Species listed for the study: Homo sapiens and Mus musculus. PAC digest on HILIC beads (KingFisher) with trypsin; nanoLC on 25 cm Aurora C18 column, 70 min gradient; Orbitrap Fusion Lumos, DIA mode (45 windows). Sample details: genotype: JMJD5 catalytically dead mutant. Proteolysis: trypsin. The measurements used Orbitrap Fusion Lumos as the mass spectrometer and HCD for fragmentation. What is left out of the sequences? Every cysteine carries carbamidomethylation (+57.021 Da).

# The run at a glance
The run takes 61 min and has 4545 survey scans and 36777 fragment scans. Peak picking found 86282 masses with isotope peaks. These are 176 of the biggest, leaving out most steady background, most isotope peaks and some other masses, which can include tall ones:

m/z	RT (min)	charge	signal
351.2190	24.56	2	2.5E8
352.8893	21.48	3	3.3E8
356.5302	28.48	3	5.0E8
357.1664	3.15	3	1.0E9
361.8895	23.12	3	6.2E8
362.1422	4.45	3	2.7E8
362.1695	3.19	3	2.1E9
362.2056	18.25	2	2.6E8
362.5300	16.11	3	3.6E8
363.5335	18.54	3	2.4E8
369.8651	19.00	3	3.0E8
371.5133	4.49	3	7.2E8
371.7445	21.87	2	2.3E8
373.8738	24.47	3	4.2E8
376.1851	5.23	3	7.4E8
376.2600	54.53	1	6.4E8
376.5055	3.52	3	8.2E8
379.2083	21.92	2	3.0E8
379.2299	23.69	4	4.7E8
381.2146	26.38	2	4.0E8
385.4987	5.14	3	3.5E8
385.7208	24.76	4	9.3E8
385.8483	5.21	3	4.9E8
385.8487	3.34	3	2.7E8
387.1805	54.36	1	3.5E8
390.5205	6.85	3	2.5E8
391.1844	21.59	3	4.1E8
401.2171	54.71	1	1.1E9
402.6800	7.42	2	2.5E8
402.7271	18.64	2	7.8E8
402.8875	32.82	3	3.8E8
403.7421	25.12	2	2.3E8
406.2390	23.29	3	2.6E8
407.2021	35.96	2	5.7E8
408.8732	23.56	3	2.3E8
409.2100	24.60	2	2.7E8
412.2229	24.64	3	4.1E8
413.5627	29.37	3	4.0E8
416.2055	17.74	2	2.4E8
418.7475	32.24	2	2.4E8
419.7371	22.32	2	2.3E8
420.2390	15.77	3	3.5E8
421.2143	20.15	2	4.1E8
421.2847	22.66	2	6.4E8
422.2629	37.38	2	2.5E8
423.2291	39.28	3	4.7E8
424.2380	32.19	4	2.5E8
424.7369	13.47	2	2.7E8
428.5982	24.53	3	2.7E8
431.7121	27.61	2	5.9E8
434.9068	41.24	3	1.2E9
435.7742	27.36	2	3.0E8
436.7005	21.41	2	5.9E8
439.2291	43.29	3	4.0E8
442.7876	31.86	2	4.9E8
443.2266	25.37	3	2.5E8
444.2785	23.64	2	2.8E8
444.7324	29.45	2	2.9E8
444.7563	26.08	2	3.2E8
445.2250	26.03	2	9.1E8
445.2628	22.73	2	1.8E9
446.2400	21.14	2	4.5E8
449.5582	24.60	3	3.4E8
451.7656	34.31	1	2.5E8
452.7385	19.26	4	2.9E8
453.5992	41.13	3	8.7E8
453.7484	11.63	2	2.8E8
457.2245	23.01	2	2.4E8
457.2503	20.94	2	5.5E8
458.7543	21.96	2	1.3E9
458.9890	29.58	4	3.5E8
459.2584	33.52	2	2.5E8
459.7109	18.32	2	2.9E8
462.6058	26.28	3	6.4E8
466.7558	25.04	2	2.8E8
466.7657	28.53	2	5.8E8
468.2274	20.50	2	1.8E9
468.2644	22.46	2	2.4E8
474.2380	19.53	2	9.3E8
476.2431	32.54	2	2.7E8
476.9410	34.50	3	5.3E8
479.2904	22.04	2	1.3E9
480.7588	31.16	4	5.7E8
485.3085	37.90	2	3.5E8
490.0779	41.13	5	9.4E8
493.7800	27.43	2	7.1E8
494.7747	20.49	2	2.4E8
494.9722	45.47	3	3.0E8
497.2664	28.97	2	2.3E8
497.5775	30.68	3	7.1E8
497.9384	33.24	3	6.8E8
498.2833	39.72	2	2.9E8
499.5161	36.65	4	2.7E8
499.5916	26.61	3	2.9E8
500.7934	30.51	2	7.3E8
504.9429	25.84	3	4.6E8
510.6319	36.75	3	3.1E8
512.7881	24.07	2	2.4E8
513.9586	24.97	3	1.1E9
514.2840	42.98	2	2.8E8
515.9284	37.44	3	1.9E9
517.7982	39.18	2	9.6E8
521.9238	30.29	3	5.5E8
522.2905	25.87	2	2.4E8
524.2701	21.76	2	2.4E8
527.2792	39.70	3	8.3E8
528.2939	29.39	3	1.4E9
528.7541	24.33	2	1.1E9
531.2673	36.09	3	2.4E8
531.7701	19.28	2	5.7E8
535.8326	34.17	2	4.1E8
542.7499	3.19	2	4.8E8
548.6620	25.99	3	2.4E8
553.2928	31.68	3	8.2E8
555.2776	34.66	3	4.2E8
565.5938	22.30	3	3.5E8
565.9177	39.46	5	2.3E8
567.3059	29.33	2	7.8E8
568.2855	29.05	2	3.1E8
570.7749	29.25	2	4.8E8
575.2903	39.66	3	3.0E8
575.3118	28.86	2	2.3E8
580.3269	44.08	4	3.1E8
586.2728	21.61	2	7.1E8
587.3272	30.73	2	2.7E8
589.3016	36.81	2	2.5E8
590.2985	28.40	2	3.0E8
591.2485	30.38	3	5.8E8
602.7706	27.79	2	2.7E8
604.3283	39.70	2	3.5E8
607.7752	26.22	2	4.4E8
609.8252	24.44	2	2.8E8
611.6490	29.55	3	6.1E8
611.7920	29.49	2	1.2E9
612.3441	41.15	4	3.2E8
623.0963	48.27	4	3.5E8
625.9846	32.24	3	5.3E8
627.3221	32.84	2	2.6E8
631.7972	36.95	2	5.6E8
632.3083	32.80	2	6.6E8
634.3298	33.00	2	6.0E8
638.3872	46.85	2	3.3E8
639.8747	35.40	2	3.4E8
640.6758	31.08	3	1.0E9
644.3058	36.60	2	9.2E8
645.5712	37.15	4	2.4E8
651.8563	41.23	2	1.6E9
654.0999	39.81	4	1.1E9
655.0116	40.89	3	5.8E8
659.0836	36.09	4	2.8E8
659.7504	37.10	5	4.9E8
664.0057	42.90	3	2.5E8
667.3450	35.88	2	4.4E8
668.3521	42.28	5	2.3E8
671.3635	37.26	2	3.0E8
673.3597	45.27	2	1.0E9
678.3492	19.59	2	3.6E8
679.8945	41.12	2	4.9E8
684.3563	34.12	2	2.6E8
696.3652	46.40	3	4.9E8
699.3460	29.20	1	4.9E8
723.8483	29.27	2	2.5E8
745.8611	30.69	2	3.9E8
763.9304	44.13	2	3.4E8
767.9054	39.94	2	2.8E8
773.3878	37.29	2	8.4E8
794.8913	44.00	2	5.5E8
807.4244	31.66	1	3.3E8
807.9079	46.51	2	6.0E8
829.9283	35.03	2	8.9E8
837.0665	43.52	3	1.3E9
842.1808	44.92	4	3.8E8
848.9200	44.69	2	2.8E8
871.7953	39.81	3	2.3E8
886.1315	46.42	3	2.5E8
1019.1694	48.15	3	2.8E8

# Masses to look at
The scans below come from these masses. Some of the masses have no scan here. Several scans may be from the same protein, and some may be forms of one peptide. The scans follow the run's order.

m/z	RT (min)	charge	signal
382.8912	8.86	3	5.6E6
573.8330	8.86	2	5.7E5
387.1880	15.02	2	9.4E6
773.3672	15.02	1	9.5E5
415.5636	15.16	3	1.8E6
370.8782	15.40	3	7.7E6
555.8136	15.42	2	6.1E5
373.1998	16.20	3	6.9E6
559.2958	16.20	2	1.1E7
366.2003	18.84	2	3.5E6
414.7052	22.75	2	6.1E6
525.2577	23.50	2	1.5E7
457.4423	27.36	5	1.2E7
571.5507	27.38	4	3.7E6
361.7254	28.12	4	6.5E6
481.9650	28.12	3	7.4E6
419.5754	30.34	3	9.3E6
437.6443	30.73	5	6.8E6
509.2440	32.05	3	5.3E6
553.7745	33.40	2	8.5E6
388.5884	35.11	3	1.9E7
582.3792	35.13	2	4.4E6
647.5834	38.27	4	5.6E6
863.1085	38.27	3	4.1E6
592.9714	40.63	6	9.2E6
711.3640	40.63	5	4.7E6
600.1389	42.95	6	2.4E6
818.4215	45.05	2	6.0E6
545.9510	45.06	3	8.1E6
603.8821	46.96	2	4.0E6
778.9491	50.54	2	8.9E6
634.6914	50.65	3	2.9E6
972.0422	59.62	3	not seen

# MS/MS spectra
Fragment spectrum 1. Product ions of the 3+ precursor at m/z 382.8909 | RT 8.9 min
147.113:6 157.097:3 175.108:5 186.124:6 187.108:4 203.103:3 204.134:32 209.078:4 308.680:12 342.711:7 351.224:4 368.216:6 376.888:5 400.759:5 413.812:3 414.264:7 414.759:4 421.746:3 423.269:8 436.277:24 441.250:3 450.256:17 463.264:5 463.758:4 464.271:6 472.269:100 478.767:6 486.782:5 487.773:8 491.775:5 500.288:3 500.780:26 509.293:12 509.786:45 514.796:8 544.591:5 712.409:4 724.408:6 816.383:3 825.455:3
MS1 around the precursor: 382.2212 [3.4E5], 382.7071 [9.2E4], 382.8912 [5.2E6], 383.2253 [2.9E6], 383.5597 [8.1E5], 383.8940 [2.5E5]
Marked peaks: {"147.113": "y1 +K", "204.134": "y2 +G", "203.103": "b2 +TT", "308.680": "b5^2+ +TRR", "414.759": "b7^2+ +IV", "472.269": "b8^2+ +D", "500.780": "b9^2+ +G", "186.124": "y2-H2O", "187.108": "y2-NH3", "464.271": "y8-NH3^2+", "514.796": "y9-NH3^2+", "712.409": "b6-NH3", "463.264": "b8-H2O^2+", "463.758": "b8-NH3^2+", "491.775": "b9-H2O^2+", "175.108": "a2", "376.888": "prec-H2O^3+"}
First choice: TTTRRIVDGK
How sure: very high, 99%
Source protein: Keratin, type I cytoskeletal 18 (KRT18, P05783) (or a close relative)

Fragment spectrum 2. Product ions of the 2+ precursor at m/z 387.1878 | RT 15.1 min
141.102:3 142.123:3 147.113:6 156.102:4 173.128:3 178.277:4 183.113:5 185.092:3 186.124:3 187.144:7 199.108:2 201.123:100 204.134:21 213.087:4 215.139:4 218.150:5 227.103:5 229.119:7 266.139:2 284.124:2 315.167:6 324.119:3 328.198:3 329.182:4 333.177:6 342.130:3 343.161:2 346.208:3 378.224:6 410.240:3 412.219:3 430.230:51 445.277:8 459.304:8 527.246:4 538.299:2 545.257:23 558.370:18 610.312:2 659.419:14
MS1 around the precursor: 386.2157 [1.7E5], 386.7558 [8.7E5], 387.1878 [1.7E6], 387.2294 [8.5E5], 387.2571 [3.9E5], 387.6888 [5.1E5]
Marked peaks: {"147.113": "y1 +K", "204.134": "y2 +G", "333.177": "y3 +E", "430.230": "y4 +P", "545.257": "y5 +D", "229.119": "b2 +DI", "186.124": "y2-H2O", "315.167": "y3-H2O", "412.219": "y4-H2O", "527.246": "y5-H2O", "201.123": "a2", "185.092": "internal DP-CO", "199.108": "internal PE-CO", "213.087": "internal DP", "227.103": "internal PE", "284.124": "internal PEG", "324.119": "internal DPE-H2O", "342.130": "internal DPE"}
First choice: DIDPEGK
How sure: very high, 99%
Source protein: DNA-directed RNA polymerases I, II, and III subunit RPABC3 (POLR2H, P52434)

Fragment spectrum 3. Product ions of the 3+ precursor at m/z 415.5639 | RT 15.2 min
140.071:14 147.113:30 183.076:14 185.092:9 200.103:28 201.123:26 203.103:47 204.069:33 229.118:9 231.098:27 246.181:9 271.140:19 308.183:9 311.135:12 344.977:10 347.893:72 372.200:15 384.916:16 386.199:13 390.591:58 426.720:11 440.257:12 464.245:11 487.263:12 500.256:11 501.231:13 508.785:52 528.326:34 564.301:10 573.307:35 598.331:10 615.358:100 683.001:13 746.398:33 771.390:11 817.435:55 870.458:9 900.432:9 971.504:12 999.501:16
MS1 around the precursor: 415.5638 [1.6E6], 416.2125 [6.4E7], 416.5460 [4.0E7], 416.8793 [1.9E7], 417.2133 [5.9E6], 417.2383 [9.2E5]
Marked peaks: {"147.113": "y1 +K", "246.181": "y2 +V", "440.257": "y7^2+", "508.785": "y8^2+ +H", "573.307": "y9^2+ +E", "229.118": "b2 +VE", "426.720": "b7^2+", "999.501": "b8 +F", "500.256": "b8^2+", "564.301": "y9-H2O^2+", "201.123": "a2", "971.504": "a8", "487.263": "internal QRTT"}
First choice: VEHQRTTFVK
How sure: very high, 99%
Source protein: Ubiquitin carboxyl-terminal hydrolase 30 (USP30, Q70CQ3)
Likely co-fragmented peptide: TEAQAMSGARPK [z=3] - b2 231.098, b5 501.231, y5 528.326, y6 615.358, y7 746.398, y8 817.435

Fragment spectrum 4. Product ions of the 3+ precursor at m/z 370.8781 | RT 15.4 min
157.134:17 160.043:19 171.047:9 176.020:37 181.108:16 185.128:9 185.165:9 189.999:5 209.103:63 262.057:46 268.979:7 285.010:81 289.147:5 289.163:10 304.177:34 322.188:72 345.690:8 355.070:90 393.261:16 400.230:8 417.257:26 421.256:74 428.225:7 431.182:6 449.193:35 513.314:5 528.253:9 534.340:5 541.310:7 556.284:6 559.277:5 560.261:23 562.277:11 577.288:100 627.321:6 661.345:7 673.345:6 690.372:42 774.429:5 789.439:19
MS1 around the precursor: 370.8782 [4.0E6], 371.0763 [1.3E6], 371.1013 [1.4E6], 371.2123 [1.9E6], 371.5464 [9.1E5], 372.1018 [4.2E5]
Marked peaks: {"417.257": "y3 +NRK", "577.288": "y4 +C", "289.147": "y4^2+", "690.372": "y5 +I", "345.690": "y5^2+", "789.439": "y6 +V", "209.103": "b2 +HA", "322.188": "b3 +I", "421.256": "b4 +V", "534.340": "b5 +I", "400.230": "y3-NH3", "559.277": "y4-H2O", "560.261": "y4-NH3", "673.345": "y5-NH3", "304.177": "b3-H2O", "181.108": "a2", "393.261": "a4", "157.134": "internal AI-CO", "185.128": "internal AI", "431.182": "internal CNR"}
First choice: HAIVICNRK
How sure: very high, 99%
Source protein: Coatomer subunit alpha (COPA, P53621)

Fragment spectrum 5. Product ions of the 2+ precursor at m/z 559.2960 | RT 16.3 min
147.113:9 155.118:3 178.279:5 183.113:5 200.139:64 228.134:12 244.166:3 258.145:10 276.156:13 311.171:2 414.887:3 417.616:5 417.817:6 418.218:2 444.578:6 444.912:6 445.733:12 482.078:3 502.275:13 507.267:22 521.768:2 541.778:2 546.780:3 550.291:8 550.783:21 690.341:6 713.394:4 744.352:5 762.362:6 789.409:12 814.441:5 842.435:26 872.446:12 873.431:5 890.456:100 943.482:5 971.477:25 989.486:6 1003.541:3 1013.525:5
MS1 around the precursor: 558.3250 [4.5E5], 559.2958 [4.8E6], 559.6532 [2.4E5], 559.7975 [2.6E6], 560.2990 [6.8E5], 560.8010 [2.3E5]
Marked peaks: {"147.113": "y1 +K", "276.156": "y2 +E", "690.341": "y5 +REE", "789.409": "y6 +V", "890.456": "y7 +T", "445.733": "y7^2+", "1003.541": "y8 +I", "502.275": "y8^2+", "228.134": "b2 +NI", "713.394": "b6", "842.435": "b7 +E", "971.477": "b8 +E", "258.145": "y2-H2O", "872.446": "y7-H2O", "873.431": "y7-NH3", "311.171": "b3-H2O", "200.139": "a2", "814.441": "a7", "943.482": "a8", "550.291": "prec-H2O^2+", "550.783": "prec-NH3^2+"}
First choice: NITVREEEK
How sure: very high, 99%
Source protein: U5 small nuclear ribonucleoprotein 200 kDa helicase (SNRNP200, O75643)

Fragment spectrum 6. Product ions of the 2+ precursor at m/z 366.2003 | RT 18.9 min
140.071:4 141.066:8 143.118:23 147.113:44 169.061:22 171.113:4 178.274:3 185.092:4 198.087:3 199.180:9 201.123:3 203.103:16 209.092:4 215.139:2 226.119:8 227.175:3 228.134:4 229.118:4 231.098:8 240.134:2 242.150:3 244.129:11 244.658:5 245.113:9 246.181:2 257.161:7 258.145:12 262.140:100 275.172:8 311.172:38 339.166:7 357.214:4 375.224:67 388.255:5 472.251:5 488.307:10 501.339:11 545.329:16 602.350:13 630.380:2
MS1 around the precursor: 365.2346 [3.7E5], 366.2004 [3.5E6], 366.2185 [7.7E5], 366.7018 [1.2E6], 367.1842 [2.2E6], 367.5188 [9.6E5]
Marked peaks: {"147.113": "y1 +K", "262.140": "y2 +D", "375.224": "y3 +I", "488.307": "y4 +L", "244.658": "y4^2+", "545.329": "y5 +G", "602.350": "y6 +G", "244.129": "y2-H2O", "245.113": "y2-NH3", "357.214": "y3-H2O", "169.061": "b2-H2O", "339.166": "b4-H2O", "143.118": "internal GL-CO", "171.113": "internal GL", "199.180": "internal LI-CO", "201.123": "internal ID-CO", "227.175": "internal LI", "228.134": "internal GGL", "229.118": "internal ID"}
First choice: EGGLIDK
How sure: very high, 99%
Source protein: Histone acetyltransferase KAT2A (KAT2A, Q92830) (or a close relative)

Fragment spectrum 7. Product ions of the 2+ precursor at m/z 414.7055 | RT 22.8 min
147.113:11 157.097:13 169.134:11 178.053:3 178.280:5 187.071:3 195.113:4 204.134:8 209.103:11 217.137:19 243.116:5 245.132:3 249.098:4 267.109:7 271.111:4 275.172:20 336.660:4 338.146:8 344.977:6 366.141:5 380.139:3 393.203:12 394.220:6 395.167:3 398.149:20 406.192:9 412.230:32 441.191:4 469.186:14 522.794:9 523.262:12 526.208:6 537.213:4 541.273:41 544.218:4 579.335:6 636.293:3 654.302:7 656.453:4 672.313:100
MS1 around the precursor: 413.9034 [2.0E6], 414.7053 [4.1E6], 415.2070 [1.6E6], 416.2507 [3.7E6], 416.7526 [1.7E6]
Marked peaks: {"147.113": "y1 +K", "204.134": "y2 +G", "275.172": "y3 +A", "412.230": "y4 +H", "541.273": "y5 +E", "672.313": "y6 +M", "336.660": "y6^2+", "157.097": "b1 +[Carbamyl]-I", "394.220": "y4-H2O", "523.262": "y5-H2O", "654.302": "y6-H2O", "406.192": "prec-NH3^2+", "209.103": "internal HA", "249.098": "internal EH-H2O", "267.109": "internal EH", "338.146": "internal EHA", "380.139": "internal MEH-H2O", "395.167": "internal EHAG", "398.149": "internal MEH", "469.186": "internal MEHA"}
First choice: [Carbamyl]-IMEHAGK
How sure: high, 85%
Source protein: U5 small nuclear ribonucleoprotein 200 kDa helicase (SNRNP200, O75643)

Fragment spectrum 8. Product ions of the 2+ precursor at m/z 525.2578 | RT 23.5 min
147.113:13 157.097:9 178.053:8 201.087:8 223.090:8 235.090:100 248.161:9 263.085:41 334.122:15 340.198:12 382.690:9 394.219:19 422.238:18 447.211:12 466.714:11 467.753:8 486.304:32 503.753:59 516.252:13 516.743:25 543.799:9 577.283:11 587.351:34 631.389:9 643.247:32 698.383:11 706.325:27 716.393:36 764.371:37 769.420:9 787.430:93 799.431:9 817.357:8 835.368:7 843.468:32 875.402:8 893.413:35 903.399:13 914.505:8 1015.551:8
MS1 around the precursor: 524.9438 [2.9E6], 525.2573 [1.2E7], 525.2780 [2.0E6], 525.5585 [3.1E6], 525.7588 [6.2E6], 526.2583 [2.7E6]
Marked peaks: -
First choice: unassigned

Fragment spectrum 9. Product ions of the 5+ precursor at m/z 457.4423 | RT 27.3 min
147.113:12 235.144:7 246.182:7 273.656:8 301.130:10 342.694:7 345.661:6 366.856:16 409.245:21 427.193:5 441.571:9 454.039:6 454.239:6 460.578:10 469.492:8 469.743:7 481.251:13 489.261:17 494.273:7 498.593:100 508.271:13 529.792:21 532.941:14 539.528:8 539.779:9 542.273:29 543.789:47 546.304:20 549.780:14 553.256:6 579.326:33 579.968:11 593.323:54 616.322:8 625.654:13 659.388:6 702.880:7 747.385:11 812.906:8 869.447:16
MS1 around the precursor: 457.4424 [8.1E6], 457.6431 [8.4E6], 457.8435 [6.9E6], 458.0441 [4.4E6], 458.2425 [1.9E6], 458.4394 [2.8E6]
Marked peaks: {"147.113": "y1 +K", "246.182": "y2 +V", "409.245": "y3 +Y", "546.304": "y4 +H", "273.656": "y4^2+", "659.388": "y5 +L", "481.251": "y8^2+ +GNM", "549.780": "y9^2+ +H", "366.856": "y9^3+", "342.694": "b5^2+", "508.271": "b8^2+ +PAY", "543.789": "b9^2+ +A", "593.323": "b10^2+ +V", "441.571": "b11^3+ +H", "460.578": "b12^3+ +G", "747.385": "b13^2+ +N", "498.593": "b13^3+", "812.906": "b14^2+ +M", "542.273": "b14^3+", "869.447": "b15^2+ +L", "579.968": "b15^3+", "625.654": "b16^3+ +H", "454.039": "prec-NH3^5+", "301.130": "internal HY", "454.239": "internal ERPA"}
First choice: LERERPAYAVHGNMLHYVK
How sure: very high, 99%
Source protein: Coatomer subunit alpha (COPA, P53621)

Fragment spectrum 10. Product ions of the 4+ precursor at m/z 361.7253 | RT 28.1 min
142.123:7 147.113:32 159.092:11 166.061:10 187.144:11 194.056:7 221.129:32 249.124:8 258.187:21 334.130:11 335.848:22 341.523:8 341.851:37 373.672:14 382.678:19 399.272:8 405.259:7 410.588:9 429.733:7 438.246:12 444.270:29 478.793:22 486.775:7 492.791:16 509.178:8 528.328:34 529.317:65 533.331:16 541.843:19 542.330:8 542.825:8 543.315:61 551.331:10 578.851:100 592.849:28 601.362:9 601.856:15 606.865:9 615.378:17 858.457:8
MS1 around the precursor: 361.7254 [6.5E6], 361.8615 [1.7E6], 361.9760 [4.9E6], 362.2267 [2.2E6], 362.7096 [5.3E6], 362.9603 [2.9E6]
Marked peaks: {"147.113": "y1 +K", "541.843": "y9^2+", "615.378": "y10^2+ +F", "410.588": "y10^3+", "444.270": "y11^3+ +T", "543.315": "b9^2+", "533.331": "y9-NH3^2+", "606.865": "y10-NH3^2+", "187.144": "a2"}
First choice: ITFIRNSRPLVK
How sure: high, 90%
Source protein: Ubiquitin recognition factor in ER-associated degradation protein 1 (UFD1, Q92890)

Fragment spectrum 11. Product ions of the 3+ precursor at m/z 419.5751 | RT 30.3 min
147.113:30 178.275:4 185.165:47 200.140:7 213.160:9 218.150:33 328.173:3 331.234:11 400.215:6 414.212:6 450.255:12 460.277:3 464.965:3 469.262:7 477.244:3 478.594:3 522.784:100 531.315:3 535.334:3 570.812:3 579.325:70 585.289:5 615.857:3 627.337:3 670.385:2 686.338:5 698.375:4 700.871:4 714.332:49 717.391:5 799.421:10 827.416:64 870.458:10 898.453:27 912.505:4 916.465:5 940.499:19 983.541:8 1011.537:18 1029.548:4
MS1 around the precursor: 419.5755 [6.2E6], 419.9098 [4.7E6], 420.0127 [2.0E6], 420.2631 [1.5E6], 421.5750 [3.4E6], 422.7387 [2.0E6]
Marked peaks: {"147.113": "y1 +K", "218.150": "y2 +A", "331.234": "y3 +I", "460.277": "y4 +E", "531.315": "y5 +A", "717.391": "y6 +W", "522.784": "y9^2+ +GNR", "579.325": "y10^2+ +L", "213.160": "b2 +VL", "200.140": "y2-H2O", "570.812": "y10-NH3^2+", "185.165": "a2", "328.173": "internal GNR"}
First choice: VLGNRWAEIAK
How sure: very high, 99%
Source protein: Myb-related protein B (MYBL2, P10244)

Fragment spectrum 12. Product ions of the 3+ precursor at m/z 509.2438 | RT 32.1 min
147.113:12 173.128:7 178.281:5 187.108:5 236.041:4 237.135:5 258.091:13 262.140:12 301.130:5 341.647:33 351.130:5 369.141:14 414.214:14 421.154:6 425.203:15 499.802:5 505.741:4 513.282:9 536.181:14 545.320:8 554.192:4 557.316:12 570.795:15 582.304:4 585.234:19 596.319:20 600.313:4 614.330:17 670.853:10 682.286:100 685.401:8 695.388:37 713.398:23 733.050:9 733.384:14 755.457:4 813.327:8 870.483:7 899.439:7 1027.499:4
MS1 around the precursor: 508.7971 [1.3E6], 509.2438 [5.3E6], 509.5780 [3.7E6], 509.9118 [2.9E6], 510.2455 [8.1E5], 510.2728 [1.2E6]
Marked peaks: {"147.113": "y1 +K", "262.140": "y2 +D", "425.203": "y3 +Y", "585.234": "y4 +C", "682.286": "y5 +P", "341.647": "y5^2+", "813.327": "y6 +M", "414.214": "b3 +IYH", "513.282": "b4 +V", "614.330": "b5 +T", "713.398": "b6 +V", "596.319": "b5-H2O", "695.388": "b6-H2O", "685.401": "a6", "237.135": "internal HV", "258.091": "internal PC", "301.130": "internal YH", "421.154": "internal PCY", "536.181": "internal PCYD"}
First choice: IYHVTVMPCYDK
How sure: very high, 99%
Source protein: Cytosolic iron-sulfur assembly component 3 (CIAO3, Q9H6Q4)

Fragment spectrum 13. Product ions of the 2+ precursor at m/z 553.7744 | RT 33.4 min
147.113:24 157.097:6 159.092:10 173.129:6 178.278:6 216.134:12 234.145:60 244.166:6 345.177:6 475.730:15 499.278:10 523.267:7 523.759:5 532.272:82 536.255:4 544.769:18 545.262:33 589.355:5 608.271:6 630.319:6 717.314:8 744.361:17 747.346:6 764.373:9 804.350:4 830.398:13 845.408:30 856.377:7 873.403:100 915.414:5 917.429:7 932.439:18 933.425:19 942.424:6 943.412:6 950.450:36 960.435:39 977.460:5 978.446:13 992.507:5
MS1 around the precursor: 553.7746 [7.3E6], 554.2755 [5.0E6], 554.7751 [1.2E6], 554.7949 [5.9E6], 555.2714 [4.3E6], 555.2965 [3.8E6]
Marked peaks: {"147.113": "y1 +K", "234.145": "y2 +S", "608.271": "y5 +MNE", "764.373": "y6 +R", "950.450": "y7 +W", "475.730": "y7^2+", "157.097": "b1 +[Carbamyl]-I", "499.278": "b3 +WR", "630.319": "b4 +M", "744.361": "b5 +N", "873.403": "b6 +E", "960.435": "b7 +S", "216.134": "y2-H2O", "345.177": "y3-H2O", "747.346": "y6-NH3", "932.439": "y7-H2O", "933.425": "y7-NH3", "856.377": "b6-NH3", "942.424": "b7-H2O", "943.412": "b7-NH3", "845.408": "a6", "544.769": "prec-H2O^2+", "545.262": "prec-NH3^2+", "159.092": "immonium W"}
First choice: [Carbamyl]-IWRMNESK
How sure: high, 90%
Source protein: Coatomer subunit alpha (COPA, P53621)

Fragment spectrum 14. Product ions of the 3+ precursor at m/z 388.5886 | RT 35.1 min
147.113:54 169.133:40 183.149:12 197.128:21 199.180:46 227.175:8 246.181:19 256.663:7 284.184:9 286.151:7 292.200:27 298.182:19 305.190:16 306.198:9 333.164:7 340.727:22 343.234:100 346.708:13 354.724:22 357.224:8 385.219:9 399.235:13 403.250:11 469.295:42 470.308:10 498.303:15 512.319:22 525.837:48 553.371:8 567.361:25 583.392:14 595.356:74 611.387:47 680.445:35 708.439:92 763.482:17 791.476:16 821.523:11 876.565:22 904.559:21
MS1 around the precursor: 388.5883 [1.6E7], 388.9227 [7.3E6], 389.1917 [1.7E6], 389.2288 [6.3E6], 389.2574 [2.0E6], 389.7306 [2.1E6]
Marked peaks: {"147.113": "y1 +K", "246.181": "y2 +V", "343.234": "y3 +P", "553.371": "y5 +PI", "469.295": "y8^2+ +ERV", "525.837": "y9^2+ +L", "227.175": "b2 +LL", "512.319": "b4 +ER", "256.663": "b4^2+", "611.387": "b5 +V", "306.198": "b5^2+", "708.439": "b6 +P", "354.724": "b6^2+", "821.523": "b7 +I", "199.180": "a2", "583.392": "a5", "680.445": "a6", "169.133": "internal VP-CO", "197.128": "internal VP", "286.151": "internal ER", "385.219": "internal ERV", "399.235": "internal LER", "498.303": "internal LERV"}
First choice: LLERVPIPVK
How sure: very high, 99%
Source protein: U5 small nuclear ribonucleoprotein 200 kDa helicase (SNRNP200, O75643)

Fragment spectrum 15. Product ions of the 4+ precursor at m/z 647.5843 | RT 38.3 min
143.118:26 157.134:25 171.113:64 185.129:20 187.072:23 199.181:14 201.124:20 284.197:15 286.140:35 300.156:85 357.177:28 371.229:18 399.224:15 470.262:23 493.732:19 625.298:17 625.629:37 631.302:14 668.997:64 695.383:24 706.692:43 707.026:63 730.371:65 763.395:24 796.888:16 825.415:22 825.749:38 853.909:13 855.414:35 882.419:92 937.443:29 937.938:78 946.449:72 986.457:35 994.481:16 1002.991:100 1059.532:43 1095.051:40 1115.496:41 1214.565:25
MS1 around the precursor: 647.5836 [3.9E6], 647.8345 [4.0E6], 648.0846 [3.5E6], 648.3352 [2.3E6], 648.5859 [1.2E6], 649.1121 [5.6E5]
Marked peaks: {"695.383": "y5", "855.414": "y6 +C", "986.457": "y7 +M", "493.732": "y7^2+", "1115.496": "y8 +E", "1214.565": "y9 +V", "796.888": "y12^2+ +HQI", "853.909": "y13^2+ +N", "882.419": "y14^2+ +G", "946.449": "y15^2+ +Q", "631.302": "y15^3+", "1002.991": "y16^2+ +L", "668.997": "y16^3+", "1059.532": "y17^2+ +L", "706.692": "y17^3+", "1095.051": "y18^2+ +A", "730.371": "y18^3+", "763.395": "y19^3+ +V", "825.415": "y21^3+ +GE", "171.113": "b2 +LG", "300.156": "b3 +E", "399.224": "b4 +V", "470.262": "b5 +A", "937.443": "y15-H2O^2+", "937.938": "y15-NH3^2+", "994.481": "y16-NH3^2+", "143.118": "a2", "371.229": "a4", "157.134": "internal AL-CO", "185.129": "internal AL", "187.072": "internal GE", "284.197": "internal VAL", "286.140": "internal GEV", "357.177": "internal GEVA", "707.026": "y17^3+ isotope", "825.749": "y21^3+ isotope"}
First choice: LGEVALLQGNHQIVEMCYQRTK
How sure: very high, 99%
Source protein: Coatomer subunit alpha (COPA, P53621)

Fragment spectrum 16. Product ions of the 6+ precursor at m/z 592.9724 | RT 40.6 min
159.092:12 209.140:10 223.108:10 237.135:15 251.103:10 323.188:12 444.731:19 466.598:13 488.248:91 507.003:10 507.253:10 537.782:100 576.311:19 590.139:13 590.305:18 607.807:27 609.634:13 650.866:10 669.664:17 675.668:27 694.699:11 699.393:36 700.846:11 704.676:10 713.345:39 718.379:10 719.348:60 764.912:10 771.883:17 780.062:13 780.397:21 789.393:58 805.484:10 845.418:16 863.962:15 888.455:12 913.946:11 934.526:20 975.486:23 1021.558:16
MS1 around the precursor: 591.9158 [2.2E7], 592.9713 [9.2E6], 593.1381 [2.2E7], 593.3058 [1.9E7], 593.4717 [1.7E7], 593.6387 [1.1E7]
Marked peaks: {"323.188": "y5^2+", "888.455": "y8 +GAD", "444.731": "y8^2+", "975.486": "y9 +S", "488.248": "y9^2+", "537.782": "y10^2+ +V", "650.866": "y12^2+ +LI", "699.393": "y13^2+ +P", "466.598": "y13^3+", "764.912": "y14^2+ +M", "863.962": "y16^2+ +PT", "576.311": "y16^3+", "694.699": "y19^3+ +AFH", "718.379": "y20^3+ +A", "237.135": "b2 +HV", "607.807": "b11^2+", "700.846": "b12^2+ +W", "771.883": "b14^2+ +AA", "845.418": "b15^2+ +F", "913.946": "b16^2+ +H", "609.634": "b16^3+", "675.668": "b18^3+ +PT", "719.348": "b19^3+ +M", "789.393": "b21^3+ +PL", "209.140": "a2", "590.139": "prec-NH3^6+", "159.092": "immonium W", "590.305": "prec-NH3^6+ isotope"}
First choice: HVLEGHDRGVNWAAFHPTMPLIVSGADDRQVK
How sure: high, 90%
Source protein: Coatomer subunit alpha (COPA, P53621)

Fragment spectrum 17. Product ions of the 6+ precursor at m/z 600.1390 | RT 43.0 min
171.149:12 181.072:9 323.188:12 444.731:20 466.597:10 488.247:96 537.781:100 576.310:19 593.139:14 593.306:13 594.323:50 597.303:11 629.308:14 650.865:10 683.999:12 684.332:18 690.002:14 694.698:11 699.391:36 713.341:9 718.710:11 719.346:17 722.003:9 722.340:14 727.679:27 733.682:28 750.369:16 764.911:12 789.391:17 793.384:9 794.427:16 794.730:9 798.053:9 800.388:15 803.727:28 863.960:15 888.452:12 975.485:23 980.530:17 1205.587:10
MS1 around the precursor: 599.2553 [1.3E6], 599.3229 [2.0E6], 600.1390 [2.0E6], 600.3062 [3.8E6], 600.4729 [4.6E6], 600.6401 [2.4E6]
Marked peaks: {"323.188": "y5^2+", "888.452": "y8 +GAD", "444.731": "y8^2+", "975.485": "y9 +S", "488.247": "y9^2+", "537.781": "y10^2+ +V", "594.323": "y11^2+ +I", "650.865": "y12^2+ +L", "699.391": "y13^2+ +P", "466.597": "y13^3+", "764.911": "y14^2+ +M", "863.960": "y16^2+ +PT", "576.310": "y16^3+", "694.698": "y19^3+ +AFH", "181.072": "b1 +[Carbamyl]-H", "629.308": "b11^2+", "793.384": "b14^2+ +WAA", "690.002": "b18^3+", "733.682": "b19^3+ +M", "803.727": "b21^3+ +PL", "713.341": "b12-H2O^2+", "597.303": "prec-NH3^6+"}
First choice: [Carbamyl]-HVLEGHDRGVNWAAFHPTMPLIVSGADDRQVK
How sure: low, 40%
Source protein: Coatomer subunit alpha (COPA, P53621), if the peptide is right

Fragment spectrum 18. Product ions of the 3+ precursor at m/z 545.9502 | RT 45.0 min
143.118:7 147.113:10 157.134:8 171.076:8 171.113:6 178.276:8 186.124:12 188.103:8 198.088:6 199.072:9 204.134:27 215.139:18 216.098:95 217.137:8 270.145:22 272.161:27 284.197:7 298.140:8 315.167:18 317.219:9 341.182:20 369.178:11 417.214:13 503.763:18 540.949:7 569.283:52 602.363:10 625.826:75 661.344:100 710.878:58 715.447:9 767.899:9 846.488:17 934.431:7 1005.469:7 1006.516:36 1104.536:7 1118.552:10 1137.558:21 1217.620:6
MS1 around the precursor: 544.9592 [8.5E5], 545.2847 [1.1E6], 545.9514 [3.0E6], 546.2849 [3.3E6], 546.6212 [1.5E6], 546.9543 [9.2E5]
Marked peaks: {"147.113": "y1 +K", "204.134": "y2 +G", "317.219": "y3 +I", "602.363": "y5 +RE", "715.447": "y6 +L", "846.488": "y7 +M", "1006.516": "y8 +C", "503.763": "y8^2+", "1137.558": "y9 +M", "569.283": "y9^2+", "625.826": "y10^2+ +L", "661.344": "y11^2+ +A", "710.878": "y12^2+ +V", "767.899": "y13^2+ +N", "216.098": "b2 +TN", "315.167": "b3 +V", "186.124": "y2-H2O", "198.088": "b2-H2O", "199.072": "b2-NH3", "298.140": "b3-NH3", "369.178": "b4-NH3", "188.103": "a2", "143.118": "internal VA-CO", "171.113": "internal VA", "284.197": "internal VAL"}
First choice: TNVALMCMLREIGK
How sure: very high, 99%
Source protein: U5 small nuclear ribonucleoprotein 200 kDa helicase (SNRNP200, O75643)

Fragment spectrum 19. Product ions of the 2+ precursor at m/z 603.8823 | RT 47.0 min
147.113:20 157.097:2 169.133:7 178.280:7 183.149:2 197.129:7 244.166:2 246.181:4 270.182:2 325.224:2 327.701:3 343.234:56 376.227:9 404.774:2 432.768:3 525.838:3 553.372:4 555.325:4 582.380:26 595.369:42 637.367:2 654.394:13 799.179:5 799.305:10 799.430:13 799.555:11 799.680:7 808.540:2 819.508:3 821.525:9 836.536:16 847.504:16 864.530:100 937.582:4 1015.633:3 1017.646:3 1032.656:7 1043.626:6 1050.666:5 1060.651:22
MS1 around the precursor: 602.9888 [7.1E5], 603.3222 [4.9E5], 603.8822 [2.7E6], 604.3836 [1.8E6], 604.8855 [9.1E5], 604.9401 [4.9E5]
Relative to scan 14, the neutral mass is about 43.01 Da heavier. Recurring here: that scan's y1, y2, y3, y5 and y9^2+. Moved by the same mass, divided by the ion's charge: scan 14's b2 to 270.182, b4 to 555.325, b5 to 654.394, b5^2+ to 327.701, b6^2+ to 376.227.
Marked peaks: {"147.113": "y1 +K", "246.181": "y2 +V", "343.234": "y3 +P", "553.372": "y5 +PI", "808.540": "y7 +RV", "404.774": "y7^2+", "937.582": "y8 +E", "1050.666": "y9 +L", "525.838": "y9^2+", "157.097": "b1 +[Carbamyl]-L", "270.182": "b2 +L", "555.325": "b4 +ER", "654.394": "b5 +V", "327.701": "b5^2+", "376.227": "b6^2+ +P", "864.530": "b7 +I", "432.768": "b7^2+", "1060.651": "b9 +PV", "325.224": "y3-H2O", "1032.656": "y9-H2O", "637.367": "b5-NH3", "847.504": "b7-NH3", "1043.626": "b9-NH3", "836.536": "a7", "595.369": "prec-NH3^2+", "169.133": "internal VP-CO", "197.129": "internal VP"}
First choice: [Carbamyl]-LLERVPIPVK
How sure: high, 85%
Source protein: U5 small nuclear ribonucleoprotein 200 kDa helicase (SNRNP200, O75643)

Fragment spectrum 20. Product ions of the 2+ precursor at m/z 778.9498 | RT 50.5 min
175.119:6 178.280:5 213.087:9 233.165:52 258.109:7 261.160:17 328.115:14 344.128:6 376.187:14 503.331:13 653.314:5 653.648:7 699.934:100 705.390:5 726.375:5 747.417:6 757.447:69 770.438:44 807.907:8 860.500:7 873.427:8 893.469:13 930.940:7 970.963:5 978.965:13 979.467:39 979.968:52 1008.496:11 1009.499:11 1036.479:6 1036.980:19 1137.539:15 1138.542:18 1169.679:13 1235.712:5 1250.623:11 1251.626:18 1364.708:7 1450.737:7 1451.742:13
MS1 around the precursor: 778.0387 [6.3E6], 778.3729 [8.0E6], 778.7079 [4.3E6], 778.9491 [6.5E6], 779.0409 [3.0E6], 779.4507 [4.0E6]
Marked peaks: {"175.119": "y1 +R", "747.417": "y6", "860.500": "y7 +I", "699.934": "y12^2+", "258.109": "b2 +[Carbamyl]-DV", "1235.712": "b11", "1169.679": "y10-NH3", "770.438": "prec-NH3^2+"}
First choice: [Carbamyl]-DVIGLRISPLQFR
How sure: moderate, 65%
Source protein: Coatomer subunit alpha (COPA, P53621), if the peptide is right

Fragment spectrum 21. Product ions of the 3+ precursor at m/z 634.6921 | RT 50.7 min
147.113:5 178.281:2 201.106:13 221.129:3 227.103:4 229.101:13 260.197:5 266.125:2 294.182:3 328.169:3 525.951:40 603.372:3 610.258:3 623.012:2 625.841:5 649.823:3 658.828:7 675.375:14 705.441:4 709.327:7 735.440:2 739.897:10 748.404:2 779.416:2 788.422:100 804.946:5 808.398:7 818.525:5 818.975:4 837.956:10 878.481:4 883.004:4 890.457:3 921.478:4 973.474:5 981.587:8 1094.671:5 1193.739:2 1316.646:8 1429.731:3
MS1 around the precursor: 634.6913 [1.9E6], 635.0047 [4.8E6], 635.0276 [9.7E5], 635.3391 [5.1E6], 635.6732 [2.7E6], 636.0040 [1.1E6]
Marked peaks: {"147.113": "y1 +K", "294.182": "y2 +F", "705.441": "y6", "818.525": "y7 +L", "981.587": "y8 +Y", "1094.671": "y9 +L", "1193.739": "y10 +V", "818.975": "y14^2+", "883.004": "y15^2+ +Q", "266.125": "b2 +HQ", "610.258": "b5 +NTE", "709.327": "b6 +V", "808.398": "b7 +V", "921.478": "b8 +L", "748.404": "b13^2+", "804.946": "b14^2+ +L", "878.481": "b15^2+ +F", "739.897": "b13-NH3^2+"}
First choice: HQNTEVVLYLARALFK
How sure: very high, 99%
Source protein: RNA polymerase-associated protein CTR9 homolog (CTR9, Q6PD62)

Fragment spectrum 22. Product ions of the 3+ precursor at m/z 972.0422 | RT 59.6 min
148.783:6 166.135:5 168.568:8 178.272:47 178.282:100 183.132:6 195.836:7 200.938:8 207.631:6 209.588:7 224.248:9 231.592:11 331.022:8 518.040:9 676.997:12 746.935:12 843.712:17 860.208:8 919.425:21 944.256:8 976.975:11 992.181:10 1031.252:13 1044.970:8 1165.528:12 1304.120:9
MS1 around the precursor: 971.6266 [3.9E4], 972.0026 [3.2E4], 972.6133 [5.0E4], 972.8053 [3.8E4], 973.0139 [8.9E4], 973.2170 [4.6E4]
Marked peaks: -
First choice: not identified

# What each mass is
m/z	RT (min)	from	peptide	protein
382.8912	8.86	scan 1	TTTRRIVDGK	KRT18 (or a close relative)
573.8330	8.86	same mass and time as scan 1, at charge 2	TTTRRIVDGK	KRT18 (or a close relative)
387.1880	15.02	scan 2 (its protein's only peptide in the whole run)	DIDPEGK	POLR2H (rests on one peptide)
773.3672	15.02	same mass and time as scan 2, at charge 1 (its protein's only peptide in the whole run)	DIDPEGK	POLR2H (rests on one peptide)
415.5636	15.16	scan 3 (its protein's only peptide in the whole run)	VEHQRTTFVK	USP30 (rests on one peptide)
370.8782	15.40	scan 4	HAIVICNRK	COPA
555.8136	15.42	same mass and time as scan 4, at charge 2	HAIVICNRK	COPA
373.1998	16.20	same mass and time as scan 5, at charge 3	NITVREEEK	SNRNP200
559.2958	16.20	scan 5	NITVREEEK	SNRNP200
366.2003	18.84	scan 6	EGGLIDK	KAT2A (or a close relative)
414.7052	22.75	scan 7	[Carbamyl]-IMEHAGK	SNRNP200
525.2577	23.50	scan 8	unknown	-
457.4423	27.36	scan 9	LERERPAYAVHGNMLHYVK	COPA
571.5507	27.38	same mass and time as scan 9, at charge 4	LERERPAYAVHGNMLHYVK	COPA
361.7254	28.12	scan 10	ITFIRNSRPLVK	UFD1
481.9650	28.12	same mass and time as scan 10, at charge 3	ITFIRNSRPLVK	UFD1
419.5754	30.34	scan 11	VLGNRWAEIAK	MYBL2
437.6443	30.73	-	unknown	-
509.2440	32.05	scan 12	IYHVTVMPCYDK	CIAO3
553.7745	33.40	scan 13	[Carbamyl]-IWRMNESK	COPA
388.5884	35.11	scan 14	LLERVPIPVK	SNRNP200
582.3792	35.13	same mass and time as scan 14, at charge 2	LLERVPIPVK	SNRNP200
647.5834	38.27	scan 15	LGEVALLQGNHQIVEMCYQRTK	COPA
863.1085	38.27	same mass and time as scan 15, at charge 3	LGEVALLQGNHQIVEMCYQRTK	COPA
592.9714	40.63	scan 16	HVLEGHDRGVNWAAFHPTMPLIVSGADDRQVK	COPA
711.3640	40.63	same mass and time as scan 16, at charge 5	HVLEGHDRGVNWAAFHPTMPLIVSGADDRQVK	COPA
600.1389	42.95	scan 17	[Carbamyl]-HVLEGHDRGVNWAAFHPTMPLIVSGADDRQVK (only a guess)	COPA, if the peptide is right
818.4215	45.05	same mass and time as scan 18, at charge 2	TNVALMCMLREIGK	SNRNP200
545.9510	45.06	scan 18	TNVALMCMLREIGK	SNRNP200
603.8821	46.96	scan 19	[Carbamyl]-LLERVPIPVK	SNRNP200
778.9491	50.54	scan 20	[Carbamyl]-DVIGLRISPLQFR (uncertain)	COPA, if the peptide is right
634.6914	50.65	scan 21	HQNTEVVLYLARALFK	CTR9
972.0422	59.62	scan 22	unknown	-

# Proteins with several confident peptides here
- Scans 4, 9, 13, 15 and 16: 5 peptides of Coatomer subunit alpha (COPA, P53621). These scans cover residues 199-238, 319-337, 509-517 and 677-698 of its 1224 residues. Scans 17 and 20 may belong here too.
- Scans 5, 7, 14, 18 and 19: 4 peptides of U5 small nuclear ribonucleoprotein 200 kDa helicase (SNRNP200, O75643). These scans cover residues 510-523, 712-718, 1026-1034 and 1040-1049 of its 2136 residues.